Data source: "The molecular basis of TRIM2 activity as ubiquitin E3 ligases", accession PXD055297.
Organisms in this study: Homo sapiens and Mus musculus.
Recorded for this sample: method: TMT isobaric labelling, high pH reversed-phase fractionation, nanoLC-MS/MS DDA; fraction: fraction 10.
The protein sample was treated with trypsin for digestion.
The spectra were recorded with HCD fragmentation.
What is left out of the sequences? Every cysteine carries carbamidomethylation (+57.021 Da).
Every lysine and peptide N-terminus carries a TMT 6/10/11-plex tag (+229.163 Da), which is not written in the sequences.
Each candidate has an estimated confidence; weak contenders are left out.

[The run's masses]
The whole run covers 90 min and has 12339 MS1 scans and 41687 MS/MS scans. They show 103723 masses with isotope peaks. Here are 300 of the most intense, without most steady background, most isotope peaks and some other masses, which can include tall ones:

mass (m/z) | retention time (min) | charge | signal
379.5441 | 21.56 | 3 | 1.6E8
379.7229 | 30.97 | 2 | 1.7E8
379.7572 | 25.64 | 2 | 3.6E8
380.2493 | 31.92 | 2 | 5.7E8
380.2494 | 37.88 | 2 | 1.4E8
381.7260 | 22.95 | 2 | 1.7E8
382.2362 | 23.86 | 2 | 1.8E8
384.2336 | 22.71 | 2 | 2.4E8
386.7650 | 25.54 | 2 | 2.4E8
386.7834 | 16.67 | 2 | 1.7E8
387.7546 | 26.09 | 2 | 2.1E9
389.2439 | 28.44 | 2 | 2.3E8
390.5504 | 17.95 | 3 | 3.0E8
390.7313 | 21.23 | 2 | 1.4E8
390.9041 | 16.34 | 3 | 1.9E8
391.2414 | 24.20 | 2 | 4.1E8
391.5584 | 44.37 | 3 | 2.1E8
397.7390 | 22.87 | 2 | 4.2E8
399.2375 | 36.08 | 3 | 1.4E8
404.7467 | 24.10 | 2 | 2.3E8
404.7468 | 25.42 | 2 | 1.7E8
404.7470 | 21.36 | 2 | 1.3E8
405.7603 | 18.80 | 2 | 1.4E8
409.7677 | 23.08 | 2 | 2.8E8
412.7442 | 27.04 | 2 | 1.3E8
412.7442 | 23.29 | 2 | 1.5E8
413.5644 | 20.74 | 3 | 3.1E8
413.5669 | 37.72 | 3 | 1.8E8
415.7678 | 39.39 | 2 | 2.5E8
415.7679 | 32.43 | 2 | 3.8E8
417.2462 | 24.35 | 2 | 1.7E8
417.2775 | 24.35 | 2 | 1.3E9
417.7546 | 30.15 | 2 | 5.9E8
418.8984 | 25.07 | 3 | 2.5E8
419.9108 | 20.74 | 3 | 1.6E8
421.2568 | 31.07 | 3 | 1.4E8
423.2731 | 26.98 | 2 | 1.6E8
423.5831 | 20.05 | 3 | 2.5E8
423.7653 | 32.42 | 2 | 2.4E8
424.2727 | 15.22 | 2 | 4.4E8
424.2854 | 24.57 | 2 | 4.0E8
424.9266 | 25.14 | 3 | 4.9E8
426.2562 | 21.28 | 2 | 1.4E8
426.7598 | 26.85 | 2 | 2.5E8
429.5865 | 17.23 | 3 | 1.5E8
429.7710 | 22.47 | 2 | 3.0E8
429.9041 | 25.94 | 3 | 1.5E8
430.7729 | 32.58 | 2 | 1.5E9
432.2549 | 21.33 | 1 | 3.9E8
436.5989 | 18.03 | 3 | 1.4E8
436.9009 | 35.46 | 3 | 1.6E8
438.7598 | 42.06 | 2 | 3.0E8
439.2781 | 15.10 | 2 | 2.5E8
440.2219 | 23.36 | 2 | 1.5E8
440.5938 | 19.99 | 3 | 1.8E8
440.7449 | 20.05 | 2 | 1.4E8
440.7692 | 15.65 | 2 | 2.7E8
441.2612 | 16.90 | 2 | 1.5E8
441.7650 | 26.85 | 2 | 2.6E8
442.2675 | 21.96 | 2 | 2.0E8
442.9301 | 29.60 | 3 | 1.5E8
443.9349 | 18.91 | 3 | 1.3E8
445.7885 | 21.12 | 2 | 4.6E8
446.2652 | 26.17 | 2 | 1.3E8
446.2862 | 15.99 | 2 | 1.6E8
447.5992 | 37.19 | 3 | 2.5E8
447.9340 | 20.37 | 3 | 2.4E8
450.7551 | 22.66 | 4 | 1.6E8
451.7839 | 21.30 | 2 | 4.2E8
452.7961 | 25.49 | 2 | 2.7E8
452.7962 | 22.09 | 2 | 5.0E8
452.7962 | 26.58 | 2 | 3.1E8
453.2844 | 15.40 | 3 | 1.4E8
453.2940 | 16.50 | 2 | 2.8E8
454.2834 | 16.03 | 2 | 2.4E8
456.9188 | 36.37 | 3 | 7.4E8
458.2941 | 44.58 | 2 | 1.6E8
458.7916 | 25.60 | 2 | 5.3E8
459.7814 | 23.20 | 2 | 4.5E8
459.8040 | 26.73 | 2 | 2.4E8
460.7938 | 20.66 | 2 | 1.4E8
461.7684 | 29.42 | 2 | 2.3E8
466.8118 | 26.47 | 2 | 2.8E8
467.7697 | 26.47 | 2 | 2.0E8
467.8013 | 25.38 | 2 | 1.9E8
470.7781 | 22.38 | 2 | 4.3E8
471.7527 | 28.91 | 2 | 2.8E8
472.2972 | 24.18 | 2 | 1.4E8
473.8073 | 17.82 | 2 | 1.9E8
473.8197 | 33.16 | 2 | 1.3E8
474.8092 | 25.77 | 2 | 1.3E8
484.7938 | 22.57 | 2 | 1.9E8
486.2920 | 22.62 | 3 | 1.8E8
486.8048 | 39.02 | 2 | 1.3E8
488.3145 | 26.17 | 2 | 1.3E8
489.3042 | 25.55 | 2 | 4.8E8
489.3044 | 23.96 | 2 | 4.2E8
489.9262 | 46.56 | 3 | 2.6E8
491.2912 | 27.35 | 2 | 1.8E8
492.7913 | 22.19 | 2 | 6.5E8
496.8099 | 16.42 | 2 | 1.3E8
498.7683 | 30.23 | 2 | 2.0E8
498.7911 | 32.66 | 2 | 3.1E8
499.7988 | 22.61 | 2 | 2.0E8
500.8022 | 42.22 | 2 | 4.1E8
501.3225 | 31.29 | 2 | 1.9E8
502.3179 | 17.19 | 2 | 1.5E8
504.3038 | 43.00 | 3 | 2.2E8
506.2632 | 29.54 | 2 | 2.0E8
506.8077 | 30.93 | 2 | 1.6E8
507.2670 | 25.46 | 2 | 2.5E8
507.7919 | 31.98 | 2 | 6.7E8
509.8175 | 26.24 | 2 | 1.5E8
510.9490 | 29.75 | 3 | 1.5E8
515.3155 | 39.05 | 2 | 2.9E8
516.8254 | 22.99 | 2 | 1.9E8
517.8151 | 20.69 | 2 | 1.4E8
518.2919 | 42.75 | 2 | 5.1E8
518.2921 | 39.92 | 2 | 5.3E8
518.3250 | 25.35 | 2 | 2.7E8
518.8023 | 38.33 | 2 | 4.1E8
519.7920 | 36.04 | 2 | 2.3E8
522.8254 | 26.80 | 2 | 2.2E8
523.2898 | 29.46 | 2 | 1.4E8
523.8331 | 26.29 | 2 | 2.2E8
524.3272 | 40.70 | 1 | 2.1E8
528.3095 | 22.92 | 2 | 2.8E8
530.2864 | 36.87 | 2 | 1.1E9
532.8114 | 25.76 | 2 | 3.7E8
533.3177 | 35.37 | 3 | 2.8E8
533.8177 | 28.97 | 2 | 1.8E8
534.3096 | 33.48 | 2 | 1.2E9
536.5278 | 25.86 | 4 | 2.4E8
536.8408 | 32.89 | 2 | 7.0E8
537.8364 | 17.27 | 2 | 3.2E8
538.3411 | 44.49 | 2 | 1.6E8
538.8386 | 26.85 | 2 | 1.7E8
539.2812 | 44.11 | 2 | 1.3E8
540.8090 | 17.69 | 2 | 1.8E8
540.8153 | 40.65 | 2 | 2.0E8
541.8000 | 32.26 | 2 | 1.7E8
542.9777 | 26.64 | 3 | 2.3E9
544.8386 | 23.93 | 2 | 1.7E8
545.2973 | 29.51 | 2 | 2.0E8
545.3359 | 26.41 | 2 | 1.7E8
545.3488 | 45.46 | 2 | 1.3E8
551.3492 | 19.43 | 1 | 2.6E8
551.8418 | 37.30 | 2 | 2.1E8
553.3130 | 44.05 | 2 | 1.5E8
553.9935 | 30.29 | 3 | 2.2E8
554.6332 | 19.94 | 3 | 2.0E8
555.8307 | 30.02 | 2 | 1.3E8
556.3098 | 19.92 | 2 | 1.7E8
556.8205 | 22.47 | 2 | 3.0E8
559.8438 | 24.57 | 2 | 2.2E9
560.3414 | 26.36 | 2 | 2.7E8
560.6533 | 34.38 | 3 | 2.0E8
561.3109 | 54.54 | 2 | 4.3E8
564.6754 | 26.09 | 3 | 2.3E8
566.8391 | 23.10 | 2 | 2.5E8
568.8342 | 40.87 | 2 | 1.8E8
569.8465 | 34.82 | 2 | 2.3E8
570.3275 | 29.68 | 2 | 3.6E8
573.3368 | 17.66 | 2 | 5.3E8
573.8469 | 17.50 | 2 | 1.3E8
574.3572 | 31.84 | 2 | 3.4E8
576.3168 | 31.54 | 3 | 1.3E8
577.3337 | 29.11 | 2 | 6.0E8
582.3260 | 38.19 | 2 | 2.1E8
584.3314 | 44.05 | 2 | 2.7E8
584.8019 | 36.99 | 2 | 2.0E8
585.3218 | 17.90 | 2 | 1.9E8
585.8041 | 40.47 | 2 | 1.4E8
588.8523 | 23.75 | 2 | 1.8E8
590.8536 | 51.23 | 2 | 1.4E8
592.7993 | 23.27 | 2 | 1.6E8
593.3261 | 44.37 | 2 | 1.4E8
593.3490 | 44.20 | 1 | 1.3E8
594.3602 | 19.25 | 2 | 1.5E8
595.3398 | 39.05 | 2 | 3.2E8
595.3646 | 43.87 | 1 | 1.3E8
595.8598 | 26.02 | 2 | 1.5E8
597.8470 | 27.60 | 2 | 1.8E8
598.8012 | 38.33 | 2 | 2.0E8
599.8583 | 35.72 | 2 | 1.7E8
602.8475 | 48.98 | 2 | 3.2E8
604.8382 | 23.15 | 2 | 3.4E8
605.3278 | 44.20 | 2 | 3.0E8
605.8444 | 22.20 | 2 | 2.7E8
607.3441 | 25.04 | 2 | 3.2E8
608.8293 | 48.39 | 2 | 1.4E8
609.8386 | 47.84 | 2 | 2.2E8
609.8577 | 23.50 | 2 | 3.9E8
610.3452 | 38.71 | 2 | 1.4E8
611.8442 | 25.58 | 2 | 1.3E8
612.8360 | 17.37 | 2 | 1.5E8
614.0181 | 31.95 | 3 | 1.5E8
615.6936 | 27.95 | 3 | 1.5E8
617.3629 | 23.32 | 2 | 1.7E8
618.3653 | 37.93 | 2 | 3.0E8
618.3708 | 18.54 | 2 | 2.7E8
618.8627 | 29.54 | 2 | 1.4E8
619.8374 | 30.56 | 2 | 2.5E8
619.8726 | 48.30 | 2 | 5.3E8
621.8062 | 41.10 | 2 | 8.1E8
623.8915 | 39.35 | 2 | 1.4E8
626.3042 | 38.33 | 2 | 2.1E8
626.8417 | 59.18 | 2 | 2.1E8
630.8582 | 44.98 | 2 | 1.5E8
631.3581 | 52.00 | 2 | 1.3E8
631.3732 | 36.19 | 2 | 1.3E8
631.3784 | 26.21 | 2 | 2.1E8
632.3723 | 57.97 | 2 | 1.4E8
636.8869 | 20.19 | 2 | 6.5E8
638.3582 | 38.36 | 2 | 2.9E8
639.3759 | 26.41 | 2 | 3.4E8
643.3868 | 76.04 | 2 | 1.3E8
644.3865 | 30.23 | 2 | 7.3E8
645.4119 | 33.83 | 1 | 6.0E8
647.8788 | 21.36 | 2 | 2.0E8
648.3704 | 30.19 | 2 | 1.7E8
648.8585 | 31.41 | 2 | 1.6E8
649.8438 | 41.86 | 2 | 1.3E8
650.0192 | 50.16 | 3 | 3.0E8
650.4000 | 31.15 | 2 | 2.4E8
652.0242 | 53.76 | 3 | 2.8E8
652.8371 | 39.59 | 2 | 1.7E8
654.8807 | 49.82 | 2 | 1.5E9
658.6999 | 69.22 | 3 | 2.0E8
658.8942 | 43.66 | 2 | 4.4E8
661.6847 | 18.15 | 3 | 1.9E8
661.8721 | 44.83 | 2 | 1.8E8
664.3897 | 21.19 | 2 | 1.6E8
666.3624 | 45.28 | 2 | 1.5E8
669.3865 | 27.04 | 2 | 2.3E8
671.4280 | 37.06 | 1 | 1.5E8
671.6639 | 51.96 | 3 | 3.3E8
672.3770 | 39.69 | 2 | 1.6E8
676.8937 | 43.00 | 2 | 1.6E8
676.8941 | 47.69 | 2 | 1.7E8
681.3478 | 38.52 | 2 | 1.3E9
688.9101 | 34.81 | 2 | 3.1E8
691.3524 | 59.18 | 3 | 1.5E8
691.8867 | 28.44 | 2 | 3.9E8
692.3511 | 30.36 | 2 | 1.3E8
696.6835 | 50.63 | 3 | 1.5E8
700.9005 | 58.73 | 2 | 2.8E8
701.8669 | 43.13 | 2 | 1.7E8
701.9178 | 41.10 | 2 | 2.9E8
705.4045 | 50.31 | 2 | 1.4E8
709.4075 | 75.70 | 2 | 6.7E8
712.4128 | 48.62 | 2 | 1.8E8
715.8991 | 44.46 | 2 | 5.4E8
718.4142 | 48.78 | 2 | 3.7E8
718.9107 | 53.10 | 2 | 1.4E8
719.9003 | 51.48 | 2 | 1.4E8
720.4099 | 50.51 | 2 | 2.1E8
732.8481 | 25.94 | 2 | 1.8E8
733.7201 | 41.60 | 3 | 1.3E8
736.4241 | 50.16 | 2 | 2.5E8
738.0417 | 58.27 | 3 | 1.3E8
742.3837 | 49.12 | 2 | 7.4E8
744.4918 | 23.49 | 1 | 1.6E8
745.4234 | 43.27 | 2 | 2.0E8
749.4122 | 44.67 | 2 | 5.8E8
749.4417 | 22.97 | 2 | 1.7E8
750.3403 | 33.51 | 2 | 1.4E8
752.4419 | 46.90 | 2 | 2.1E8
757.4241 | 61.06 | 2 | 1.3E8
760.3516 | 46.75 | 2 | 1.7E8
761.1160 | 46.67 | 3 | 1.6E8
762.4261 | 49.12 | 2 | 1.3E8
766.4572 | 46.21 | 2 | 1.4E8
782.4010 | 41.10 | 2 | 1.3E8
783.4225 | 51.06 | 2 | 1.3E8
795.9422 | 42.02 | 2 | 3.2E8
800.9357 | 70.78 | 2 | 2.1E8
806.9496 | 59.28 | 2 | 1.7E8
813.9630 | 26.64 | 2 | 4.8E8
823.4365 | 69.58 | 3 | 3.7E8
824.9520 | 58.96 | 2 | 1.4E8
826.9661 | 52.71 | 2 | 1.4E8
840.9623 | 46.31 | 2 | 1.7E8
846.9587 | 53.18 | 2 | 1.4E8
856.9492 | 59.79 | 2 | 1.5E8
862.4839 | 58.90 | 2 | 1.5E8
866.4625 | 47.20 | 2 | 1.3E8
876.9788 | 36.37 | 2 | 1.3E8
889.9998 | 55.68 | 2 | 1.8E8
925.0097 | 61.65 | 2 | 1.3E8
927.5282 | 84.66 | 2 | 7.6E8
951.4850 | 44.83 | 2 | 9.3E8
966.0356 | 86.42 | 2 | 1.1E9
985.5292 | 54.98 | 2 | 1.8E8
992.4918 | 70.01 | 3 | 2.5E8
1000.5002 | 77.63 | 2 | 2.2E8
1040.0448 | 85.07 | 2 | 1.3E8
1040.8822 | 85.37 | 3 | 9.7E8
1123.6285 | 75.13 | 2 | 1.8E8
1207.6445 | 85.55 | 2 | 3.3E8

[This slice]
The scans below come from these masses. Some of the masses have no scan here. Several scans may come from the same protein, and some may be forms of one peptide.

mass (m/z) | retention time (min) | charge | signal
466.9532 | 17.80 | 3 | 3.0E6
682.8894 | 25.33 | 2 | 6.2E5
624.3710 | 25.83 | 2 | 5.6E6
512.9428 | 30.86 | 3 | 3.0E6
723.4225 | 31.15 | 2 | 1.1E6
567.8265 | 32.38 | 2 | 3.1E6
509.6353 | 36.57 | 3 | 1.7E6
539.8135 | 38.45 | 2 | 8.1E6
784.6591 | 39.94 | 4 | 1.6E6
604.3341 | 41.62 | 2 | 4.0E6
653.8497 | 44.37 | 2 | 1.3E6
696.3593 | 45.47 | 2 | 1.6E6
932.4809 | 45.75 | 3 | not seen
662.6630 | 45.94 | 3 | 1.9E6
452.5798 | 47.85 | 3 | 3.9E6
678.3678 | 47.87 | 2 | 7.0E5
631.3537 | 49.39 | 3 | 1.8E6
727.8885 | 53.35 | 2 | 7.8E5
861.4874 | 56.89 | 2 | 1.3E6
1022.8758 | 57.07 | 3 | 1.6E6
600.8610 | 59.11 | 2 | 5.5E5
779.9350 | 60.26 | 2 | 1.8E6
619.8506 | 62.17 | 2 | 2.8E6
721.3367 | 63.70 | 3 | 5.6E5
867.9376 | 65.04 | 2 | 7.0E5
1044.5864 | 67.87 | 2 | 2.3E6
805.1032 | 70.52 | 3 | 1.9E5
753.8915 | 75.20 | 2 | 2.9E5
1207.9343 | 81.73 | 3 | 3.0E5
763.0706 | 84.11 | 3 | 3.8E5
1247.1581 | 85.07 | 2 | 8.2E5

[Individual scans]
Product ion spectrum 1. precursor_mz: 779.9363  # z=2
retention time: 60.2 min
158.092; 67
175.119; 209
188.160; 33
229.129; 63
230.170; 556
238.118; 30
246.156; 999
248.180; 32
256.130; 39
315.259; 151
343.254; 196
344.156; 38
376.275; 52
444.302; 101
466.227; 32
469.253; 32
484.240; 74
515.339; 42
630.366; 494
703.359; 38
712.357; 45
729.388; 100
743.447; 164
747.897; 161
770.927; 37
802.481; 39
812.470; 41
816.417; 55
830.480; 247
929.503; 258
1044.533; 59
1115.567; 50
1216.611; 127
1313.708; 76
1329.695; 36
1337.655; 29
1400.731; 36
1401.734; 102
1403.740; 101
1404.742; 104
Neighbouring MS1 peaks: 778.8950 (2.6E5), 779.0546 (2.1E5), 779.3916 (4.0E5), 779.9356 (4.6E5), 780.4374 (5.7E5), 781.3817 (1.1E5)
Annotation: 175.119 -> y1 +R, 246.156 -> y2 +A, 729.388 -> y7, 816.417 -> y8 +S, 929.503 -> y9 +L, 1044.533 -> y10 +D, 1115.567 -> y11 +A, 1216.611 -> y12 +T, 343.254 -> b1 +L, 444.302 -> b2 +T, 515.339 -> b3 +A, 630.366 -> b4 +D, 743.447 -> b5 +L, 830.480 -> b6 +S, 1313.708 -> b11, 158.092 -> y1-17, 229.129 -> y2-17, 344.156 -> y3-17, 712.357 -> y7-17, 812.470 -> b6-18, 315.259 -> a1, 802.481 -> a6, 770.927 -> parent-18^2+, 238.118 -> int. PGT-18, 256.130 -> int. PGT, 484.240 -> int. PGTID, 230.170 -> cleaved tag
Peptide: LTADLSPGTIDAR [99%]
Protein: LINE-1 type transposase domain-containing protein 1 (L1td1, Q587J6)

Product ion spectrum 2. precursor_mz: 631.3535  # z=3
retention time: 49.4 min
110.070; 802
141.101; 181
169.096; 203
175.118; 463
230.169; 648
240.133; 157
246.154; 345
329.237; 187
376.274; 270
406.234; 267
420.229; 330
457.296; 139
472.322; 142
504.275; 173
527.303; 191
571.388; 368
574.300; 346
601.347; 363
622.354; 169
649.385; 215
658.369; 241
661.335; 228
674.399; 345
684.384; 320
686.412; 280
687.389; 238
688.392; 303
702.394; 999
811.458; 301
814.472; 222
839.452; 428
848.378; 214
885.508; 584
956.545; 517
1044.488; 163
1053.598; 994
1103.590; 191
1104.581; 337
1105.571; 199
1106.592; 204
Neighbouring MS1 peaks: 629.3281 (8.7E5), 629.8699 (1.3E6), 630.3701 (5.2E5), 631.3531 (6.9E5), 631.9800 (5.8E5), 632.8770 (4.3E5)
Annotation: 175.118 -> y1 +R, 472.322 -> y4 +LAL, 571.388 -> y5 +V, 686.412 -> y6 +D, 814.472 -> y7 +Q, 885.508 -> y8 +A, 956.545 -> y9 +A, 1053.598 -> y10 +P, 527.303 -> y10^2+, 329.237 -> b1 +V, 457.296 -> b2 +Q, 601.347 -> b4 +SG, 702.394 -> b5 +T, 839.452 -> b6 +H, 420.229 -> b6^2+, 504.275 -> b8^2+ +PA, 661.335 -> b11^2+ +AQD, 684.384 -> b5-18, 674.399 -> a5, 811.458 -> a6, 141.101 -> int. PA-28, 169.096 -> int. PA, 240.133 -> int. PAA, 110.070 -> Imm-H, 230.169 -> cleaved tag
Peptide: VQSGTHPAAQDVLALR [99%]
Protein: LETM1 domain-containing protein 1 (Letmd1, Q924L1)

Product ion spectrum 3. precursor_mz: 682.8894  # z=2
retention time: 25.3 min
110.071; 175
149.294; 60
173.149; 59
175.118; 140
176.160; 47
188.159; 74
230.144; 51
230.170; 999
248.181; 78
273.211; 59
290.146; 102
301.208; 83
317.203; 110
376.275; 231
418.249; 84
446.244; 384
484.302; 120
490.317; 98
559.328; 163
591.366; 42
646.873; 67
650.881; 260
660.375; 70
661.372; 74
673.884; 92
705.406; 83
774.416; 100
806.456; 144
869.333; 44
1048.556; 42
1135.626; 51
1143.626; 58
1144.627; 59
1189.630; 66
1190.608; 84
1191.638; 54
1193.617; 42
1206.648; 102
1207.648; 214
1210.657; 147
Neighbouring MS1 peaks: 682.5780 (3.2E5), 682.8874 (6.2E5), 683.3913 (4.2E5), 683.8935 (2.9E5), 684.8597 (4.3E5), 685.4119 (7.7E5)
Annotation: 376.275 -> y1 +K, 490.317 -> y2 +N, 591.366 -> y3 +T, 705.406 -> y4 +N, 806.456 -> y5 +T, 317.203 -> b1 +S, 446.244 -> b2 +E, 559.328 -> b3 +I, 660.375 -> b4 +T, 774.416 -> b5 +N, 418.249 -> a2, 673.884 -> parent-18^2+, 230.170 -> cleaved tag
Peptide: SEITNTNK [99%]
Protein: LEK1 (Cenpf, Q155P7)

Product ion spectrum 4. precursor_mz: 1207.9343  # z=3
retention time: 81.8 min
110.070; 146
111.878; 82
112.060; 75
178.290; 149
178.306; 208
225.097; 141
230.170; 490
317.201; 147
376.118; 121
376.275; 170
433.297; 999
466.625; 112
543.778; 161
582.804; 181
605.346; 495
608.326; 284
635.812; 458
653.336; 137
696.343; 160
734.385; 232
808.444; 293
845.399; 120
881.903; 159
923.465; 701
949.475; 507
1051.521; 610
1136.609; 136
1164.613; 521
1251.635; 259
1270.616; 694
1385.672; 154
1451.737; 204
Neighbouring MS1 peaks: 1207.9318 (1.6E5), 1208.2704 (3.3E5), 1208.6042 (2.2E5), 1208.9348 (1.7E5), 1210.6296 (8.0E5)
Annotation: 376.275 -> y1 +K, 433.297 -> y2 +G, 605.346 -> y4 +GD, 734.385 -> y5 +E, 949.475 -> y7 +SQ, 543.778 -> y8^2+ +H, 1270.616 -> y10 +PS, 635.812 -> y10^2+, 317.201 -> b1 +S, 608.326 -> b3 +YQ, 808.444 -> b5 +SL, 923.465 -> b6 +D, 1051.521 -> b7 +Q, 1164.613 -> b8 +L, 1251.635 -> b9 +S, 1451.737 -> b11 +AE, 1136.609 -> a8, 225.097 -> int. SH, 110.070 -> Imm-H, 230.170 -> cleaved tag
Peptide: SYQSLDQLSAEVSLSQASLDPSHSQEGDGK [99%]
Protein: RUN domain-containing protein 3B (Rundc3b, Q6PDC0)

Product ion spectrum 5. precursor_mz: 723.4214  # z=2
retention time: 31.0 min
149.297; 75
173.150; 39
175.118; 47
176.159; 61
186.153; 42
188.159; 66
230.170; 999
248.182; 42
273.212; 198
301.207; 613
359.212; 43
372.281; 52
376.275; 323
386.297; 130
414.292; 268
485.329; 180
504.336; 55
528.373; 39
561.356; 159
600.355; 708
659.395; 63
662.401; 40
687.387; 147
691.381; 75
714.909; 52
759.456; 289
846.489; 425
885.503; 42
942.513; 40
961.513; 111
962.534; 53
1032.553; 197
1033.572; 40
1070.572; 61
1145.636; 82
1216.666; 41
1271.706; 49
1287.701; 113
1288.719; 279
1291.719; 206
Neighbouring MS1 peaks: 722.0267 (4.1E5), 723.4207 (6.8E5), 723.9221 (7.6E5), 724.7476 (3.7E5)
Annotation: 376.275 -> y1 +K, 504.336 -> y2 +Q, 561.356 -> y3 +G, 662.401 -> y4 +T, 759.456 -> y5 +P, 846.489 -> y6 +S, 961.513 -> y7 +D, 1032.553 -> y8 +A, 1145.636 -> y9 +I, 301.207 -> b1 +A, 414.292 -> b2 +I, 485.329 -> b3 +A, 600.355 -> b4 +D, 687.387 -> b5 +S, 942.513 -> b8 +PTG, 1070.572 -> b9 +Q, 273.212 -> a1, 386.297 -> a2, 659.395 -> a5, 714.909 -> parent-17^2+, 230.170 -> cleaved tag
Peptide: AIADSPTGQK [99%]
Protein: Membrane-associated guanylate kinase, WW and PDZ domain-containing protein 3 (Magi3, Q9EQJ9)

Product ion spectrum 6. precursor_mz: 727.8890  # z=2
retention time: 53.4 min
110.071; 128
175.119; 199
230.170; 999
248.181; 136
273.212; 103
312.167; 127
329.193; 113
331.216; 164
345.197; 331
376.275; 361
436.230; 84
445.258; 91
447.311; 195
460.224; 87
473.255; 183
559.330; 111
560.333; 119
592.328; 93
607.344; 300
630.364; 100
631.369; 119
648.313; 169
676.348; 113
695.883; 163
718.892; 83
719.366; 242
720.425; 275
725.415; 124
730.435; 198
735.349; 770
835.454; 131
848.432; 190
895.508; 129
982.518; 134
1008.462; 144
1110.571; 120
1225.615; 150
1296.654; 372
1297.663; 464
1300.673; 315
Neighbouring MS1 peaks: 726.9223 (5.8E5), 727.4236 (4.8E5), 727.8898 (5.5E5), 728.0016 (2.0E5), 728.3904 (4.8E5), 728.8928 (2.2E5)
Annotation: 376.275 -> y1 +K, 447.311 -> y2 +A, 607.344 -> y3 +C, 720.425 -> y4 +I, 835.454 -> y5 +D, 982.518 -> y6 +F, 1110.571 -> y7 +Q, 345.197 -> b1 +D, 473.255 -> b2 +Q, 735.349 -> b4 +FD, 848.432 -> b5 +I, 1008.462 -> b6 +C, 445.258 -> a2, 592.328 -> a3, 230.170 -> cleaved tag
Peptide: DQFDICAK [99%]
Protein: Solute carrier family 12 member 4 (Slc12a4, Q9JIS8)

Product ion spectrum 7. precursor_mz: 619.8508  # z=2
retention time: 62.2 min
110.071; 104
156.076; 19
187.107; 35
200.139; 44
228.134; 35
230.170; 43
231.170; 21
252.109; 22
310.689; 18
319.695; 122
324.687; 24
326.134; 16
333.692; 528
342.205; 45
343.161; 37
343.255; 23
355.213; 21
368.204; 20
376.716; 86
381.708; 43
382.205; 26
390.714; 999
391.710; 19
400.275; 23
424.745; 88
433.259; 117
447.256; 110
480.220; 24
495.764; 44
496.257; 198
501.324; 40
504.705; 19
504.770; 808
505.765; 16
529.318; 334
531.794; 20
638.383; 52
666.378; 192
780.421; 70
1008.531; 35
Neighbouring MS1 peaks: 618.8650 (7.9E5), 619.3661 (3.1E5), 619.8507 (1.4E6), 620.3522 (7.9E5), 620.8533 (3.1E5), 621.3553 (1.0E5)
Annotation: -
Peptide: unidentified

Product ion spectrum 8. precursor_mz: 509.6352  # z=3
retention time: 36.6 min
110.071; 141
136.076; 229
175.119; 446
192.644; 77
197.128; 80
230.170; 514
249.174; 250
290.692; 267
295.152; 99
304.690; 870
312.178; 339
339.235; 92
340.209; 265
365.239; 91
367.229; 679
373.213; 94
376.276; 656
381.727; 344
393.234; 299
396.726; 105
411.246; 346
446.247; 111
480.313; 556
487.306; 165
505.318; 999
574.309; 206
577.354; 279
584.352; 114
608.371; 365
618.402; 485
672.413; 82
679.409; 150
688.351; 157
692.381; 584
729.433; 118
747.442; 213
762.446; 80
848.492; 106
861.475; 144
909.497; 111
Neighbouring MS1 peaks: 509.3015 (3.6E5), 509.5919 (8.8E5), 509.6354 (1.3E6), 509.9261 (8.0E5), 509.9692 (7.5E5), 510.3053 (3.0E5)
Annotation: 376.276 -> y1 +K, 367.229 -> b1 +H, 480.313 -> b2 +I, 608.371 -> b4 +GA, 304.690 -> b4^2+, 339.235 -> a1, 110.071 -> Imm-H, 230.170 -> cleaved tag
Peptide: HIGAVESEVK [70%] or HIGAVESVEK [20%]
Two adjacent residues could be the other way round.
Protein: LEK1 (Cenpf, Q155P7), if the peptide is right

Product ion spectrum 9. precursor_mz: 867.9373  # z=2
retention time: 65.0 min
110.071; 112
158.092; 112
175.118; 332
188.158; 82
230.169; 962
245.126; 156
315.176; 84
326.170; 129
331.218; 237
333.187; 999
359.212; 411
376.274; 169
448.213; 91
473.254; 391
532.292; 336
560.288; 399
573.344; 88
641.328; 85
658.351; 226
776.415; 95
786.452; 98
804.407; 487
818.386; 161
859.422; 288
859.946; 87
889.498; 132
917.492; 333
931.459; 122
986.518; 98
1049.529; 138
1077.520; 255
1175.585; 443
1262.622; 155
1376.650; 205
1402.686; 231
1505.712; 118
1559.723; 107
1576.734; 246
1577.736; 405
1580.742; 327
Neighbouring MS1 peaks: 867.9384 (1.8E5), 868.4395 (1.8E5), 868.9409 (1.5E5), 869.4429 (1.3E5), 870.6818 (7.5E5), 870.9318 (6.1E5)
Annotation: 175.118 -> y1 +R, 333.187 -> y3 +AS, 448.213 -> y4 +D, 658.351 -> y6 +PL, 818.386 -> y7 +C, 931.459 -> y8 +L, 1175.585 -> y10 +PF, 1262.622 -> y11 +S, 1376.650 -> y12 +N, 359.212 -> b1 +E, 473.254 -> b2 +N, 560.288 -> b3 +S, 804.407 -> b5 +PF, 917.492 -> b6 +L, 1077.520 -> b7 +C, 1402.686 -> b10 +PLD, 158.092 -> y1-17, 245.126 -> y2-17, 315.176 -> y3-18, 641.328 -> y6-17, 331.218 -> a1, 532.292 -> a3, 776.415 -> a5, 889.498 -> a6, 1049.529 -> a7, 859.422 -> parent-17^2+, 326.170 -> int. PLD, 230.169 -> cleaved tag
Peptide: ENSPFLCPLDASR [99%]
Protein: Solute carrier family 12 member 4 (Slc12a4, Q9JIS8)

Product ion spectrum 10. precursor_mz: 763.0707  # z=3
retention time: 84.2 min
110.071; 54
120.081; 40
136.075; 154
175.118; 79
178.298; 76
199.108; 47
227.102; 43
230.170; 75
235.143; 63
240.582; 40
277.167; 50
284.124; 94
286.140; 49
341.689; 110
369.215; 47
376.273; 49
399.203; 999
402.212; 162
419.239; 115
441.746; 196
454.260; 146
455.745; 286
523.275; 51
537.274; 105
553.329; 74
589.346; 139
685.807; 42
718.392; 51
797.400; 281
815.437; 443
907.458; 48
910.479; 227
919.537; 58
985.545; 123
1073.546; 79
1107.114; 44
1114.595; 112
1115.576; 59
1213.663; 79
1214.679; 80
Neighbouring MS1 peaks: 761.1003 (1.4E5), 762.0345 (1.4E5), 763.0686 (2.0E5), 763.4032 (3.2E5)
Annotation: -
Peptide: no reliable match

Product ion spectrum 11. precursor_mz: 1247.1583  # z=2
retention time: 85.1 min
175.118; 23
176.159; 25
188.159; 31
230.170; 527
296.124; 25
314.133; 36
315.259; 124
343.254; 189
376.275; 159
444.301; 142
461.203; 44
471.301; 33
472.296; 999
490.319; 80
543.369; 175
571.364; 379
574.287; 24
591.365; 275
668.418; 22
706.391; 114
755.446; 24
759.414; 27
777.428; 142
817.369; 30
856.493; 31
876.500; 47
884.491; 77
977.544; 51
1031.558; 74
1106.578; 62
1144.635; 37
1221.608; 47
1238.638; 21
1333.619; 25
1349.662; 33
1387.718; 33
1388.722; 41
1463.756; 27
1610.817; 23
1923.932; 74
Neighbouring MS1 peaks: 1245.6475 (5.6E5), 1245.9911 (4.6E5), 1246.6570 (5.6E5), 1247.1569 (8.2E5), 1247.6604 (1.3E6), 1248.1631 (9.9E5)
Annotation: 376.275 -> y1 +K, 490.319 -> y2 +N, 591.365 -> y3 +T, 706.391 -> y4 +D, 777.428 -> y5 +A, 876.500 -> y6 +V, 977.544 -> y7 +T, 1106.578 -> y8 +E, 1221.608 -> y9 +D, 1349.662 -> y10 +Q, 343.254 -> b1 +L, 472.296 -> b2 +E, 571.364 -> b3 +V, 668.418 -> b4 +P, 755.446 -> b5 +S, 884.491 -> b6 +E, 1031.558 -> b7 +F, 1144.635 -> b8 +L, 1387.718 -> b10 +QD, 759.414 -> y5-18, 315.259 -> a1, 444.301 -> a2, 543.369 -> a3, 856.493 -> a6, 1238.638 -> parent-17^2+, 296.124 -> int. PSE-18, 314.133 -> int. PSE, 461.203 -> int. PSEF, 574.287 -> int. PSEFL, 230.170 -> cleaved tag, 1388.722 -> b10 M+1
Peptide: LEVPSEFLQDETVADTNK [99%]
Protein: Intraflagellar transport protein 81 homolog (Ift81, O35594)

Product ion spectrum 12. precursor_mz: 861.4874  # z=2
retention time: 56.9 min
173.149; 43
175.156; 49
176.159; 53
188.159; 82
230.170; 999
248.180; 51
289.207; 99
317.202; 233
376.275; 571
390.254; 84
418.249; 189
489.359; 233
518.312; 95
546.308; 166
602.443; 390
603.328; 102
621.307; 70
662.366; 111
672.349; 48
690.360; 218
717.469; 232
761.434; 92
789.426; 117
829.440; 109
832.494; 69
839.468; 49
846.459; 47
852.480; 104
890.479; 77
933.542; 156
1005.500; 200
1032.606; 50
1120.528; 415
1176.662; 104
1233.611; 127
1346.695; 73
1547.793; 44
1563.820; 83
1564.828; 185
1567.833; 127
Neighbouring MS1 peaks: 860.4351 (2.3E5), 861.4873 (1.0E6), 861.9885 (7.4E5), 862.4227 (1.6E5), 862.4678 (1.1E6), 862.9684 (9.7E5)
Annotation: 376.275 -> y1 +K, 489.359 -> y2 +L, 602.443 -> y3 +L, 717.469 -> y4 +D, 832.494 -> y5 +D, 933.542 -> y6 +T, 1032.606 -> y7 +V, 1176.662 -> y9 +GS, 317.202 -> b1 +S, 418.249 -> b2 +T, 546.308 -> b3 +Q, 603.328 -> b4 +G, 690.360 -> b5 +S, 789.426 -> b6 +V, 890.479 -> b7 +T, 1005.500 -> b8 +D, 1120.528 -> b9 +D, 1233.611 -> b10 +L, 1346.695 -> b11 +L, 672.349 -> b5-18, 289.207 -> a1, 390.254 -> a2, 518.312 -> a3, 662.366 -> a5, 761.434 -> a6, 852.480 -> parent-18^2+, 230.170 -> cleaved tag
Peptide: STQGSVTDDLLK [99%]
Protein: PR domain zinc finger protein 2 (Prdm2, A2A7B5)

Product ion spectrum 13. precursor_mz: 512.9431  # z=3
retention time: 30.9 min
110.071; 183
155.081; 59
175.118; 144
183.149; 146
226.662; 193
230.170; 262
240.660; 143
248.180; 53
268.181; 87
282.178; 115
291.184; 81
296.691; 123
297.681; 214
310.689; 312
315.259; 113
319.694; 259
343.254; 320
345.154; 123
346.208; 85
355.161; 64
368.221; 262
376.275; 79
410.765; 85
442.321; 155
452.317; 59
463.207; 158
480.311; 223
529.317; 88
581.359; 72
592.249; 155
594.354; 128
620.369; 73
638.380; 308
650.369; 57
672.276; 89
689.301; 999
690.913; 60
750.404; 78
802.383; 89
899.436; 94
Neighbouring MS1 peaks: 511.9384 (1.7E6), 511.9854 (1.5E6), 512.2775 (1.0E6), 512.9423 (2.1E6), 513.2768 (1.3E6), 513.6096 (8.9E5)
Annotation: 175.118 -> y1 +R, 463.207 -> y3 +QC, 592.249 -> y4 +E, 689.301 -> y5 +P, 345.154 -> y5^2+, 802.383 -> y6 +L, 899.436 -> y7 +P, 343.254 -> b1 +L, 480.311 -> b2 +H, 240.660 -> b2^2+, 581.359 -> b3 +T, 291.184 -> b3^2+, 638.380 -> b4 +G, 319.694 -> b4^2+, 368.221 -> b5^2+ +P, 672.276 -> y5-17, 282.178 -> b3-18^2+, 620.369 -> b4-18, 310.689 -> b4-18^2+, 315.259 -> a1, 452.317 -> a2, 155.081 -> int. GP, 355.161 -> int. PEQ, 110.071 -> Imm-H, 230.170 -> cleaved tag
Peptide: LHTGPLPEQCR [99%]
Protein: Mediator of RNA polymerase II transcription subunit 19 (Med19, Q8C1S0)

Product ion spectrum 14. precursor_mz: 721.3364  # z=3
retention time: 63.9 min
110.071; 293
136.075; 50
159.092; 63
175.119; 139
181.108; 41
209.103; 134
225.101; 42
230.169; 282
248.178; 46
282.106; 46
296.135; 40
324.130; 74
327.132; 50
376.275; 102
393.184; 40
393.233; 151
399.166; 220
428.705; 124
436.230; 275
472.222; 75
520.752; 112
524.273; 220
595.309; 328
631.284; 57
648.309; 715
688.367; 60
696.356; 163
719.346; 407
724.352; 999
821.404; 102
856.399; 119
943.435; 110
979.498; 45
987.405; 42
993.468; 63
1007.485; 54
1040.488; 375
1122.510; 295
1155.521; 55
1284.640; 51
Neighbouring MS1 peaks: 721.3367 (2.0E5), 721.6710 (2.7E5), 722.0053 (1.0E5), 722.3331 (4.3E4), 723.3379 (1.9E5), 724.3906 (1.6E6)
Annotation: 175.119 -> y1 +R, 436.230 -> y3 +NF, 648.309 -> y5 +PD, 719.346 -> y6 +A, 856.399 -> y7 +H, 428.705 -> y7^2+, 943.435 -> y8 +S, 472.222 -> y8^2+, 1040.488 -> y9 +P, 520.752 -> y9^2+, 1155.521 -> y10 +D, 393.233 -> b1 +Y, 524.273 -> b2 +M, 595.309 -> b3 +A, 724.352 -> b4 +E, 821.404 -> b5 +P, 1007.485 -> b6 +W, 1122.510 -> b7 +D, 631.284 -> y5-17, 696.356 -> a4, 181.108 -> int. HA-28, 209.103 -> int. HA, 296.135 -> int. SHA, 327.132 -> int. PDN, 399.166 -> int. PWD, 110.071 -> Imm-H, 136.075 -> Imm-Y, 159.092 -> Imm-W, 230.169 -> cleaved tag
Peptide: YMAEPWDPSHAPDNFR [99%]
Protein: Solute carrier family 12 member 4 (Slc12a4, Q9JIS8)

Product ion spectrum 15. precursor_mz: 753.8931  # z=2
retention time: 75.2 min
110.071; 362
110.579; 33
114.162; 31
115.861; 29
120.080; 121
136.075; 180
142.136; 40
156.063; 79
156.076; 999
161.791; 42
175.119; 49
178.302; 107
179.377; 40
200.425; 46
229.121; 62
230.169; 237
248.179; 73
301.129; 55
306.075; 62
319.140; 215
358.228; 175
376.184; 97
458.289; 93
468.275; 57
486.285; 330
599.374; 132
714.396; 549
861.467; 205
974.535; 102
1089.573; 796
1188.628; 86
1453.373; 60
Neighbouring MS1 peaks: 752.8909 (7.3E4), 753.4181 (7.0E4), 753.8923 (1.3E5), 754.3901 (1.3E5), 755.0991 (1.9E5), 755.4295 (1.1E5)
Annotation: 156.076 -> y1 +H, 319.140 -> y2 +Y, 358.228 -> b1 +Q, 486.285 -> b2 +Q, 599.374 -> b3 +I, 714.396 -> b4 +D, 861.467 -> b5 +F, 974.535 -> b6 +L, 1089.573 -> b7 +D, 1188.628 -> b8 +V, 301.129 -> y2-18, 468.275 -> b2-18, 458.289 -> a2, 376.184 -> int. IDF, 110.071 -> Imm-H, 120.080 -> Imm-F, 136.075 -> Imm-Y, 230.169 -> cleaved tag
Peptide: QQIDFLDVYH [99%]
Protein: LETM1 domain-containing protein 1 (Letmd1, Q924L1)

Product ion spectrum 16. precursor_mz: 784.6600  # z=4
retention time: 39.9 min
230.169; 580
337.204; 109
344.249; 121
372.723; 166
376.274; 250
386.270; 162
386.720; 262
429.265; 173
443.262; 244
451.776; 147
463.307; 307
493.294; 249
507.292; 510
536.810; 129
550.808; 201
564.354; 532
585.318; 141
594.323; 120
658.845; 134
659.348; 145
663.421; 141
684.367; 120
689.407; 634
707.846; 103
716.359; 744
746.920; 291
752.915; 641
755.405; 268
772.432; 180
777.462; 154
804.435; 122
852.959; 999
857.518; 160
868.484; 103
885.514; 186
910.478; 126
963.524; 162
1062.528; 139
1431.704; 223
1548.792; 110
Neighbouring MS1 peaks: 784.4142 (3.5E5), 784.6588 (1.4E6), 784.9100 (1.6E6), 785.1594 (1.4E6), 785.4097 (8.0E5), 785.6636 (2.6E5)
Annotation: 376.274 -> y1 +K, 463.307 -> y2 +S, 564.354 -> y3 +T, 663.421 -> y4 +V, 777.462 -> y5 +N, 963.524 -> y7 +GE, 689.407 -> y9^2+ +GK, 746.920 -> y10^2+ +D, 804.435 -> y11^2+ +D, 852.959 -> y12^2+ +P, 910.478 -> y13^2+ +D, 386.270 -> b1 +R, 772.432 -> b5, 386.720 -> b5^2+, 885.514 -> b6 +L, 443.262 -> b6^2+, 507.292 -> b7^2+ +Q, 550.808 -> b8^2+ +S, 594.323 -> b9^2+ +S, 658.845 -> b10^2+ +E, 1431.704 -> b11 +D, 716.359 -> b11^2+, 684.367 -> b4-17, 755.405 -> b5-17, 868.484 -> b6-17, 585.318 -> b9-18^2+, 707.846 -> b11-17^2+, 857.518 -> a6, 230.169 -> cleaved tag, 659.348 -> b10^2+ M+1
Peptide: RPSMALQSSEDPDDGKGENVTSK [99%]
Protein: PR domain zinc finger protein 2 (Prdm2, A2A7B5)

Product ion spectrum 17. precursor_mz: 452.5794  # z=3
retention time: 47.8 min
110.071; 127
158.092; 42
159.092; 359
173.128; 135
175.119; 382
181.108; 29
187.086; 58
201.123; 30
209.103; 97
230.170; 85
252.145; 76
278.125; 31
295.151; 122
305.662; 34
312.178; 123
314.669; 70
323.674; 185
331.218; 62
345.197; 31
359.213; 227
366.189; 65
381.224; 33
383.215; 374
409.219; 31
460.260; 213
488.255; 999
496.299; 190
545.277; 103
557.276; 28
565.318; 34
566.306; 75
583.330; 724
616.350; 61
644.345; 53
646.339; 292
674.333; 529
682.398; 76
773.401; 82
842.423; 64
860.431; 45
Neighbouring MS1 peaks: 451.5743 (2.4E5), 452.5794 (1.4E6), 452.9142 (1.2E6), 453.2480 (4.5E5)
Annotation: 175.119 -> y1 +R, 312.178 -> y2 +H, 383.215 -> y3 +A, 496.299 -> y4 +L, 583.330 -> y5 +S, 682.398 -> y6 +V, 359.213 -> b1 +E, 488.255 -> b2 +E, 674.333 -> b3 +W, 773.401 -> b4 +V, 860.431 -> b5 +S, 158.092 -> y1-17, 295.151 -> y2-17, 366.189 -> y3-17, 565.318 -> y5-18, 566.306 -> y5-17, 842.423 -> b5-18, 331.218 -> a1, 460.260 -> a2, 646.339 -> a3, 173.128 -> int. SL-28, 181.108 -> int. AH-28, 201.123 -> int. SL, 209.103 -> int. AH, 409.219 -> int. SLAH, 110.071 -> Imm-H, 159.092 -> Imm-W, 230.170 -> cleaved tag
Peptide: EEWVSLAHR [99%]
Protein: Alpha-1,2-mannosyltransferase ALG9 (Alg9, Q8VDI9)

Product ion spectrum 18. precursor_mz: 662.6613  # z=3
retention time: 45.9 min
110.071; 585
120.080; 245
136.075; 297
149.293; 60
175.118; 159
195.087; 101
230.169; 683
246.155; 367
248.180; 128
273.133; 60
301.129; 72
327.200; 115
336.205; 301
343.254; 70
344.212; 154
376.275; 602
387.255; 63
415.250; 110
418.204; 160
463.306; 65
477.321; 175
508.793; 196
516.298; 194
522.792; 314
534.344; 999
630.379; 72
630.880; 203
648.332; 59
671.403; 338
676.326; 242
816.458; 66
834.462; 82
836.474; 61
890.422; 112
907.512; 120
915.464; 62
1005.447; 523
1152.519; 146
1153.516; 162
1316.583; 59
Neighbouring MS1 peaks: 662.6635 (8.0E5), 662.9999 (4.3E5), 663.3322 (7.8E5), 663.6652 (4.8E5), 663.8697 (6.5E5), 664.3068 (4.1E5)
Annotation: -
Peptide: unassigned

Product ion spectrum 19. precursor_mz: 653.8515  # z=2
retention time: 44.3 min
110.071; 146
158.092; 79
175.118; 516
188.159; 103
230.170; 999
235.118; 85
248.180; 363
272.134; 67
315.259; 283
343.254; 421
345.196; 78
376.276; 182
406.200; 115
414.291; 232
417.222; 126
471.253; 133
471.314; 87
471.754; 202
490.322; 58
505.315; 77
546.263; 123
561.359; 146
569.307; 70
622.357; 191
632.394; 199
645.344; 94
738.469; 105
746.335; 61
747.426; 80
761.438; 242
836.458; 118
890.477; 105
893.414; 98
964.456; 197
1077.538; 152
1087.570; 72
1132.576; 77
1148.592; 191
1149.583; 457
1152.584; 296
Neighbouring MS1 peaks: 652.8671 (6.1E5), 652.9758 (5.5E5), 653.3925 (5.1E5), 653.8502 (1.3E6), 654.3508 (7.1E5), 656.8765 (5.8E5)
Annotation: 175.118 -> y1 +R, 417.222 -> y3 +QN, 546.263 -> y4 +E, 746.335 -> y6 +AE, 893.414 -> y7 +F, 964.456 -> y8 +A, 343.254 -> b1 +L, 414.291 -> b2 +A, 561.359 -> b3 +F, 632.394 -> b4 +A, 761.438 -> b5 +E, 890.477 -> b6 +E, 1132.576 -> b8 +QN, 158.092 -> y1-17, 272.134 -> y2-17, 315.259 -> a1, 645.344 -> parent-17^2+, 230.170 -> cleaved tag
Peptide: LAFAEEQNR [99%]
Protein: LEK1 (Cenpf, Q155P7)

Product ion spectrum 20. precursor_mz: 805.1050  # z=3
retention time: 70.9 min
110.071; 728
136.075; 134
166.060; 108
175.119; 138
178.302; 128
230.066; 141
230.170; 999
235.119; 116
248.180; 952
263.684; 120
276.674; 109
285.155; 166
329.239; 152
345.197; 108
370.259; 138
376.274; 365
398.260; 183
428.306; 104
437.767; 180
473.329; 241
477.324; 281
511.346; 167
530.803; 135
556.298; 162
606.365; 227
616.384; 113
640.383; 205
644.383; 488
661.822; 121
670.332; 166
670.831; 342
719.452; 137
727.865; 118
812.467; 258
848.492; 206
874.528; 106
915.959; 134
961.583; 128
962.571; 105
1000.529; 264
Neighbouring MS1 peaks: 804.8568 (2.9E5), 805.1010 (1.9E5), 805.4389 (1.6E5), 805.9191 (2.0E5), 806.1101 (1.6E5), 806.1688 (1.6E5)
Annotation: 376.274 -> y1 +K, 477.324 -> y2 +T, 606.365 -> y3 +E, 719.452 -> y4 +L, 848.492 -> y5 +E, 961.583 -> y6 +L, 329.239 -> b1 +V, 428.306 -> b2 +V, 644.383 -> b4 +SE, 812.467 -> b6 +PA, 1000.529 -> b8 +MG, 670.332 -> b11^2+ +HSD, 616.384 -> a4, 110.071 -> Imm-H, 230.170 -> cleaved tag
Peptide: VVSEPAMGHSDLLELETK [99%]
Protein: Intraflagellar transport protein 81 homolog (Ift81, O35594)

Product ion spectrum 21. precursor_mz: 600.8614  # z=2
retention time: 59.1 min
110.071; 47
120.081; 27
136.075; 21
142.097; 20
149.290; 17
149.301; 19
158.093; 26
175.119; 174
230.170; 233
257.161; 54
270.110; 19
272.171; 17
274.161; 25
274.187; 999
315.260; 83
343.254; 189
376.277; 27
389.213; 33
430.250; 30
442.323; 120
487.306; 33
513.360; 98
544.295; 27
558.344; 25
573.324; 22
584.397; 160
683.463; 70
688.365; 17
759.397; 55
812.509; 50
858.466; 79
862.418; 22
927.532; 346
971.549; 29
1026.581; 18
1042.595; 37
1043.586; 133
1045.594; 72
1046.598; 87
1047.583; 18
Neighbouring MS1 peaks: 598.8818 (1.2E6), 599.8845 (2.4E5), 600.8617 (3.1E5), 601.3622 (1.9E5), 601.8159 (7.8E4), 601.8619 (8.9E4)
Annotation: 175.119 -> y1 +R, 274.187 -> y2 +V, 389.213 -> y3 +D, 688.365 -> y6 +AVE, 759.397 -> y7 +A, 858.466 -> y8 +V, 343.254 -> b1 +L, 442.323 -> b2 +V, 513.360 -> b3 +A, 584.397 -> b4 +A, 683.463 -> b5 +V, 812.509 -> b6 +E, 927.532 -> b7 +D, 158.093 -> y1-17, 257.161 -> y2-17, 315.260 -> a1, 230.170 -> cleaved tag
Peptide: LVAAVEDVR [99%]
Protein: Catenin alpha-1 (CTNNA1, P35221, Homo sapiens) (or a close relative)

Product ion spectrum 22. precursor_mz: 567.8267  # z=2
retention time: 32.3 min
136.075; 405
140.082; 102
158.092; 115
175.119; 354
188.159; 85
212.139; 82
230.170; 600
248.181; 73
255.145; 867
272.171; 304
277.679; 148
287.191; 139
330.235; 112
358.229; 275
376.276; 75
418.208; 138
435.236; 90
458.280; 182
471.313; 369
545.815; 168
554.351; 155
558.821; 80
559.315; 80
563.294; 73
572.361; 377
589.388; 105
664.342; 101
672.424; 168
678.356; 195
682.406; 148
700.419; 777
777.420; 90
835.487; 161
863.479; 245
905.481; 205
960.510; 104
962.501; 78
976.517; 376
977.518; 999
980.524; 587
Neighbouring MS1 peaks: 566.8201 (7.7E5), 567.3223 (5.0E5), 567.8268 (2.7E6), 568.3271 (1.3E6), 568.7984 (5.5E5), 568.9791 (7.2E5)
Annotation: 175.119 -> y1 +R, 272.171 -> y2 +P, 435.236 -> y3 +Y, 563.294 -> y4 +Q, 664.342 -> y5 +T, 777.420 -> y6 +L, 287.191 -> b1 +G, 358.229 -> b2 +A, 471.313 -> b3 +L, 572.361 -> b4 +T, 700.419 -> b5 +Q, 863.479 -> b6 +Y, 158.092 -> y1-17, 255.145 -> y2-17, 418.208 -> y3-17, 554.351 -> b4-18, 682.406 -> b5-18, 330.235 -> a2, 672.424 -> a5, 835.487 -> a6, 558.821 -> parent-18^2+, 559.315 -> parent-17^2+, 136.075 -> Imm-Y, 230.170 -> cleaved tag
Peptide: GALTQYPR [99%]
Protein: Transcription regulator protein BACH2 (Bach2, P97303)

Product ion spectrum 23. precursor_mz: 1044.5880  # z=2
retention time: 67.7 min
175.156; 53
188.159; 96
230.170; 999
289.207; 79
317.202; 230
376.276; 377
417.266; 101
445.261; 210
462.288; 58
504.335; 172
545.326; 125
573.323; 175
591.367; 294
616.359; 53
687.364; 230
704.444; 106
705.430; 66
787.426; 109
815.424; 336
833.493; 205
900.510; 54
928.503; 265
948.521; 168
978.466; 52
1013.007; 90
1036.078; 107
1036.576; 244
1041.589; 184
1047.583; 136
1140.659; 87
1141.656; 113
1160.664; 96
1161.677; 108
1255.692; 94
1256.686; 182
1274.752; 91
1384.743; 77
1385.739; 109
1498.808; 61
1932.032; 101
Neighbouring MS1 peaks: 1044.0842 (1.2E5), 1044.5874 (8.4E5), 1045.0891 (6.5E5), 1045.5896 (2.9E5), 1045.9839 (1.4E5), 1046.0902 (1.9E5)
Annotation: 376.276 -> y1 +K, 504.335 -> y2 +Q, 591.367 -> y3 +S, 704.444 -> y4 +L, 833.493 -> y5 +E, 948.521 -> y6 +D, 1047.583 -> y7 +V, 1160.664 -> y8 +L, 317.202 -> b1 +S, 445.261 -> b2 +Q, 573.323 -> b3 +Q, 687.364 -> b4 +N, 815.424 -> b5 +Q, 928.503 -> b6 +L, 1041.589 -> b7 +L, 1140.659 -> b8 +V, 1255.692 -> b9 +D, 289.207 -> a1, 417.266 -> a2, 545.326 -> a3, 787.426 -> a5, 900.510 -> a6, 1036.078 -> parent-17^2+, 230.170 -> cleaved tag, 1036.576 -> parent-17^2+ M+1, 1141.656 -> b8 M+1, 1161.677 -> y8 M+1
Peptide: SQQNQLLVDELSQK [99%]
Protein: Kinesin heavy chain isoform 5A (Kif5a, P33175)

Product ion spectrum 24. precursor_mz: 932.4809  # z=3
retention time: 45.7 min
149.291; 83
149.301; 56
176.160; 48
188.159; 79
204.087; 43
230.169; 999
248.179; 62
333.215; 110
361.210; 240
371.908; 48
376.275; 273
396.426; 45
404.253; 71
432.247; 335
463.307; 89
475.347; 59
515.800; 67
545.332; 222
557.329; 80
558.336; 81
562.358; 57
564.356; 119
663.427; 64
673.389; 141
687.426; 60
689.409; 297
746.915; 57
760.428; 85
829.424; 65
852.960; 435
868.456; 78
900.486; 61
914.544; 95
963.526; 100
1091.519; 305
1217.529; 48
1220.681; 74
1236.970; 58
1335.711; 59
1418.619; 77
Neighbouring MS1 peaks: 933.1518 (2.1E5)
Against scan 16, the neutral mass is about 340.19 Da lighter. The peaks in common include that scan's y1, y2, y3, y4, y7, y9^2+, y10^2+ and y12^2+. Moved by the same mass: that scan's b5 to 432.247 (b2 here), b6 to 545.332 (b3 here), b11 to 1091.519 (b8 here).
Annotation: 376.275 -> y1 +K, 463.307 -> y2 +S, 564.356 -> y3 +T, 663.427 -> y4 +V, 963.526 -> y7 +GEN, 689.409 -> y9^2+ +GK, 746.915 -> y10^2+ +D, 852.960 -> y12^2+ +PD, 361.210 -> b1 +M, 432.247 -> b2 +A, 545.332 -> b3 +L, 673.389 -> b4 +Q, 760.428 -> b5 +S, 1091.519 -> b8 +SED, 1418.619 -> b11 +PDD, 333.215 -> a1, 404.253 -> a2, 230.169 -> cleaved tag
Peptide: MALQSSEDPDDGKGENVTSK [99%]
Protein: PR domain zinc finger protein 2 (Prdm2, A2A7B5)

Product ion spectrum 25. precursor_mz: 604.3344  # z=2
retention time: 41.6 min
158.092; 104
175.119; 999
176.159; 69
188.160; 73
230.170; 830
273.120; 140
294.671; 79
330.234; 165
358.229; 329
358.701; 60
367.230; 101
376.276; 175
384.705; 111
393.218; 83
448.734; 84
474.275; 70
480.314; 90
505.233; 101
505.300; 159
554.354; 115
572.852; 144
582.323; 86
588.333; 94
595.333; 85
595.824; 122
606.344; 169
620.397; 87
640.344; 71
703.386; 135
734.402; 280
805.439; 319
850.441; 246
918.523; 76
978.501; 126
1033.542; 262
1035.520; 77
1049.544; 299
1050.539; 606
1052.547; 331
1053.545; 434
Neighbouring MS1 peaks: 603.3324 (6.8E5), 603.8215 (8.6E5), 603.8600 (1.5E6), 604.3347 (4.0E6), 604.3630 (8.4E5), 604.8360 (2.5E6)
Annotation: 175.119 -> y1 +R, 850.441 -> y7, 358.229 -> b1 +Q, 505.300 -> b2 +F, 606.344 -> b3 +T, 734.402 -> b4 +Q, 805.439 -> b5 +A, 918.523 -> b6 +L, 1033.542 -> b7 +D, 158.092 -> y1-17, 273.120 -> y2-17, 588.333 -> b3-18, 330.234 -> a1, 595.333 -> parent-18^2+, 595.824 -> parent-17^2+, 230.170 -> cleaved tag
Peptide: QFTQALDR [99%]
Protein: Large ribosomal subunit protein eL8 (Rpl7a, P12970)

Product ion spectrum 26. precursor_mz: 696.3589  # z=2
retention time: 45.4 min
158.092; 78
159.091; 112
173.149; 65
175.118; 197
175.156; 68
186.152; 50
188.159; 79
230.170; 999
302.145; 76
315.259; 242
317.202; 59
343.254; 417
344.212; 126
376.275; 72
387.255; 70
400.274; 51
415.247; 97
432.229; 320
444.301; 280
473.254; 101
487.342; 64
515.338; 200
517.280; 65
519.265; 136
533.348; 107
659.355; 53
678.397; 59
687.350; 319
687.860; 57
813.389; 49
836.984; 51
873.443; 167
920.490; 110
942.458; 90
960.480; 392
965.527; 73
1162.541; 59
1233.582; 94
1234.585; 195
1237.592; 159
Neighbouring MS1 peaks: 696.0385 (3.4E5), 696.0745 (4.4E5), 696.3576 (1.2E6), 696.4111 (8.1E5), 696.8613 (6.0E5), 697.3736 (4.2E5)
Annotation: 175.118 -> y1 +R, 317.202 -> b1 +S, 432.229 -> b2 +D, 519.265 -> b3 +S, 687.350 -> b5 +PA, 158.092 -> y1-17, 302.145 -> y3-17, 942.458 -> b7-18, 659.355 -> a5, 159.091 -> Imm-W, 230.170 -> cleaved tag
Peptide: SDSPAWSLSGR [99%]
Protein: PR domain zinc finger protein 2 (Prdm2, A2A7B5)

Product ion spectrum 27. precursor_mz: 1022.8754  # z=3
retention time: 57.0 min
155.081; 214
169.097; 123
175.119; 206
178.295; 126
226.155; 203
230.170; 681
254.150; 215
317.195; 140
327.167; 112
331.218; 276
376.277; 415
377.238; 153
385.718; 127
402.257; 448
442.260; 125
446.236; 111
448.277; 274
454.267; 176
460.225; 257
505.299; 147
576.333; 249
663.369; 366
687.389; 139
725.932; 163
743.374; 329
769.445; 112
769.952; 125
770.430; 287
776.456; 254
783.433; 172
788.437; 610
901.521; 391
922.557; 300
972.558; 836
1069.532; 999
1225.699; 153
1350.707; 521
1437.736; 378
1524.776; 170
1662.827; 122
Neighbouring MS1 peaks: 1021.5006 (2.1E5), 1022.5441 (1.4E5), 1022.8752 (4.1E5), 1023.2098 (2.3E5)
Annotation: 175.119 -> y1 +R, 317.195 -> y3 +AA, 446.236 -> y4 +E, 743.374 -> y7 +PAE, 1069.532 -> y10 +PTQ, 1350.707 -> y13 +PAL, 1437.736 -> y14 +S, 1524.776 -> y15 +S, 331.218 -> b1 +T, 402.257 -> b2 +A, 687.389 -> b5 +PTS, 788.437 -> b6 +T, 901.521 -> b7 +I, 972.558 -> b8 +A, 1225.699 -> b11 +PGV, 770.430 -> b6-18, 155.081 -> int. PG, 169.097 -> int. AP, 254.150 -> int. PGV, 327.167 -> int. PTQ, 230.170 -> cleaved tag
Peptide: TAPTSTIAPGVVM[Oxidation]ASSPALPTQPAEEAAR [90%]
Protein: Cyclic AMP-responsive element-binding protein 1 (Creb1, Q01147)

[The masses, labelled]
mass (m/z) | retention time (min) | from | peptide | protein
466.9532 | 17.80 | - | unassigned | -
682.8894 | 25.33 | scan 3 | SEITNTNK | Cenpf
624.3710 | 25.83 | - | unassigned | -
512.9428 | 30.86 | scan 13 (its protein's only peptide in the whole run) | LHTGPLPEQCR | Med19 (rests on one peptide)
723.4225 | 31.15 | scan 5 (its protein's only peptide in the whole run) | AIADSPTGQK | Magi3 (rests on one peptide)
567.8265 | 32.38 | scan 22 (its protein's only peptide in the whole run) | GALTQYPR | Bach2 (rests on one peptide)
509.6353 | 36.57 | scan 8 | HIGAVESEVK (uncertain) | Cenpf, if the peptide is right
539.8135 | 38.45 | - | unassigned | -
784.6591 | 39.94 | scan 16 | RPSMALQSSEDPDDGKGENVTSK | Prdm2
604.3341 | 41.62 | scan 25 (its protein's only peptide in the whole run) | QFTQALDR | Rpl7a (rests on one peptide)
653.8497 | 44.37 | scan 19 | LAFAEEQNR | Cenpf
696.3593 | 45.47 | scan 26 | SDSPAWSLSGR | Prdm2
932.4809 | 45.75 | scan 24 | MALQSSEDPDDGKGENVTSK | Prdm2
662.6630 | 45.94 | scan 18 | unassigned | -
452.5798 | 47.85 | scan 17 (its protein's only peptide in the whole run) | EEWVSLAHR | Alg9 (rests on one peptide)
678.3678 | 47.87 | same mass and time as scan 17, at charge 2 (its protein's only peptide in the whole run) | EEWVSLAHR | Alg9 (rests on one peptide)
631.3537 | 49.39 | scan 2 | VQSGTHPAAQDVLALR | Letmd1
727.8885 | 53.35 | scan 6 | DQFDICAK | Slc12a4
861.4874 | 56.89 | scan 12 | STQGSVTDDLLK | Prdm2
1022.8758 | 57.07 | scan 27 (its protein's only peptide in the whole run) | TAPTSTIAPGVVM[Oxidation]ASSPALPTQPAEEAAR | Creb1 (rests on one peptide)
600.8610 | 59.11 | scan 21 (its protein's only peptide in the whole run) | LVAAVEDVR | CTNNA1 (or a close relative) (rests on one peptide)
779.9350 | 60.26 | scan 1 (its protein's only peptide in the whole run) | LTADLSPGTIDAR | L1td1 (rests on one peptide)
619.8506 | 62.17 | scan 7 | unassigned | -
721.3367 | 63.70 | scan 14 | YMAEPWDPSHAPDNFR | Slc12a4
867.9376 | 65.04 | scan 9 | ENSPFLCPLDASR | Slc12a4
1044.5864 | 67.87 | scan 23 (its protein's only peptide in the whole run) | SQQNQLLVDELSQK | Kif5a (rests on one peptide)
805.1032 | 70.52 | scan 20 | VVSEPAMGHSDLLELETK | Ift81
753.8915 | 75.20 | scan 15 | QQIDFLDVYH | Letmd1
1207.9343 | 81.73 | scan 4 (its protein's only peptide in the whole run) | SYQSLDQLSAEVSLSQASLDPSHSQEGDGK | Rundc3b (rests on one peptide)
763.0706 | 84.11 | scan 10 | unassigned | -
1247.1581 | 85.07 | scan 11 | LEVPSEFLQDETVADTNK | Ift81

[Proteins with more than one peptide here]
- Scans 2 and 15: 2 peptides of LETM1 domain-containing protein 1 (Letmd1, Q924L1). These scans cover residues 175-184 and 221-236 of its 360 residues.
- Scans 3 and 19: 2 peptides of LEK1 (Cenpf, Q155P7). These scans cover residues 1095-1103 and 1118-1125 of its 2997 residues. Scan 8 may belong here too.
- Scans 6, 9 and 14: 3 peptides of Solute carrier family 12 member 4 (Slc12a4, Q9JIS8). These scans cover residues 45-57, 318-325 and 989-1004 of its 1085 residues.
- Scans 11 and 20: 2 peptides of Intraflagellar transport protein 81 homolog (Ift81, O35594). These scans cover residues 125-142 and 298-315 of its 676 residues.
- Scans 12, 16, 24 and 26: 4 peptides of PR domain zinc finger protein 2 (Prdm2, A2A7B5). These scans cover residues 415-437, 610-621 and 775-785 of its 1709 residues.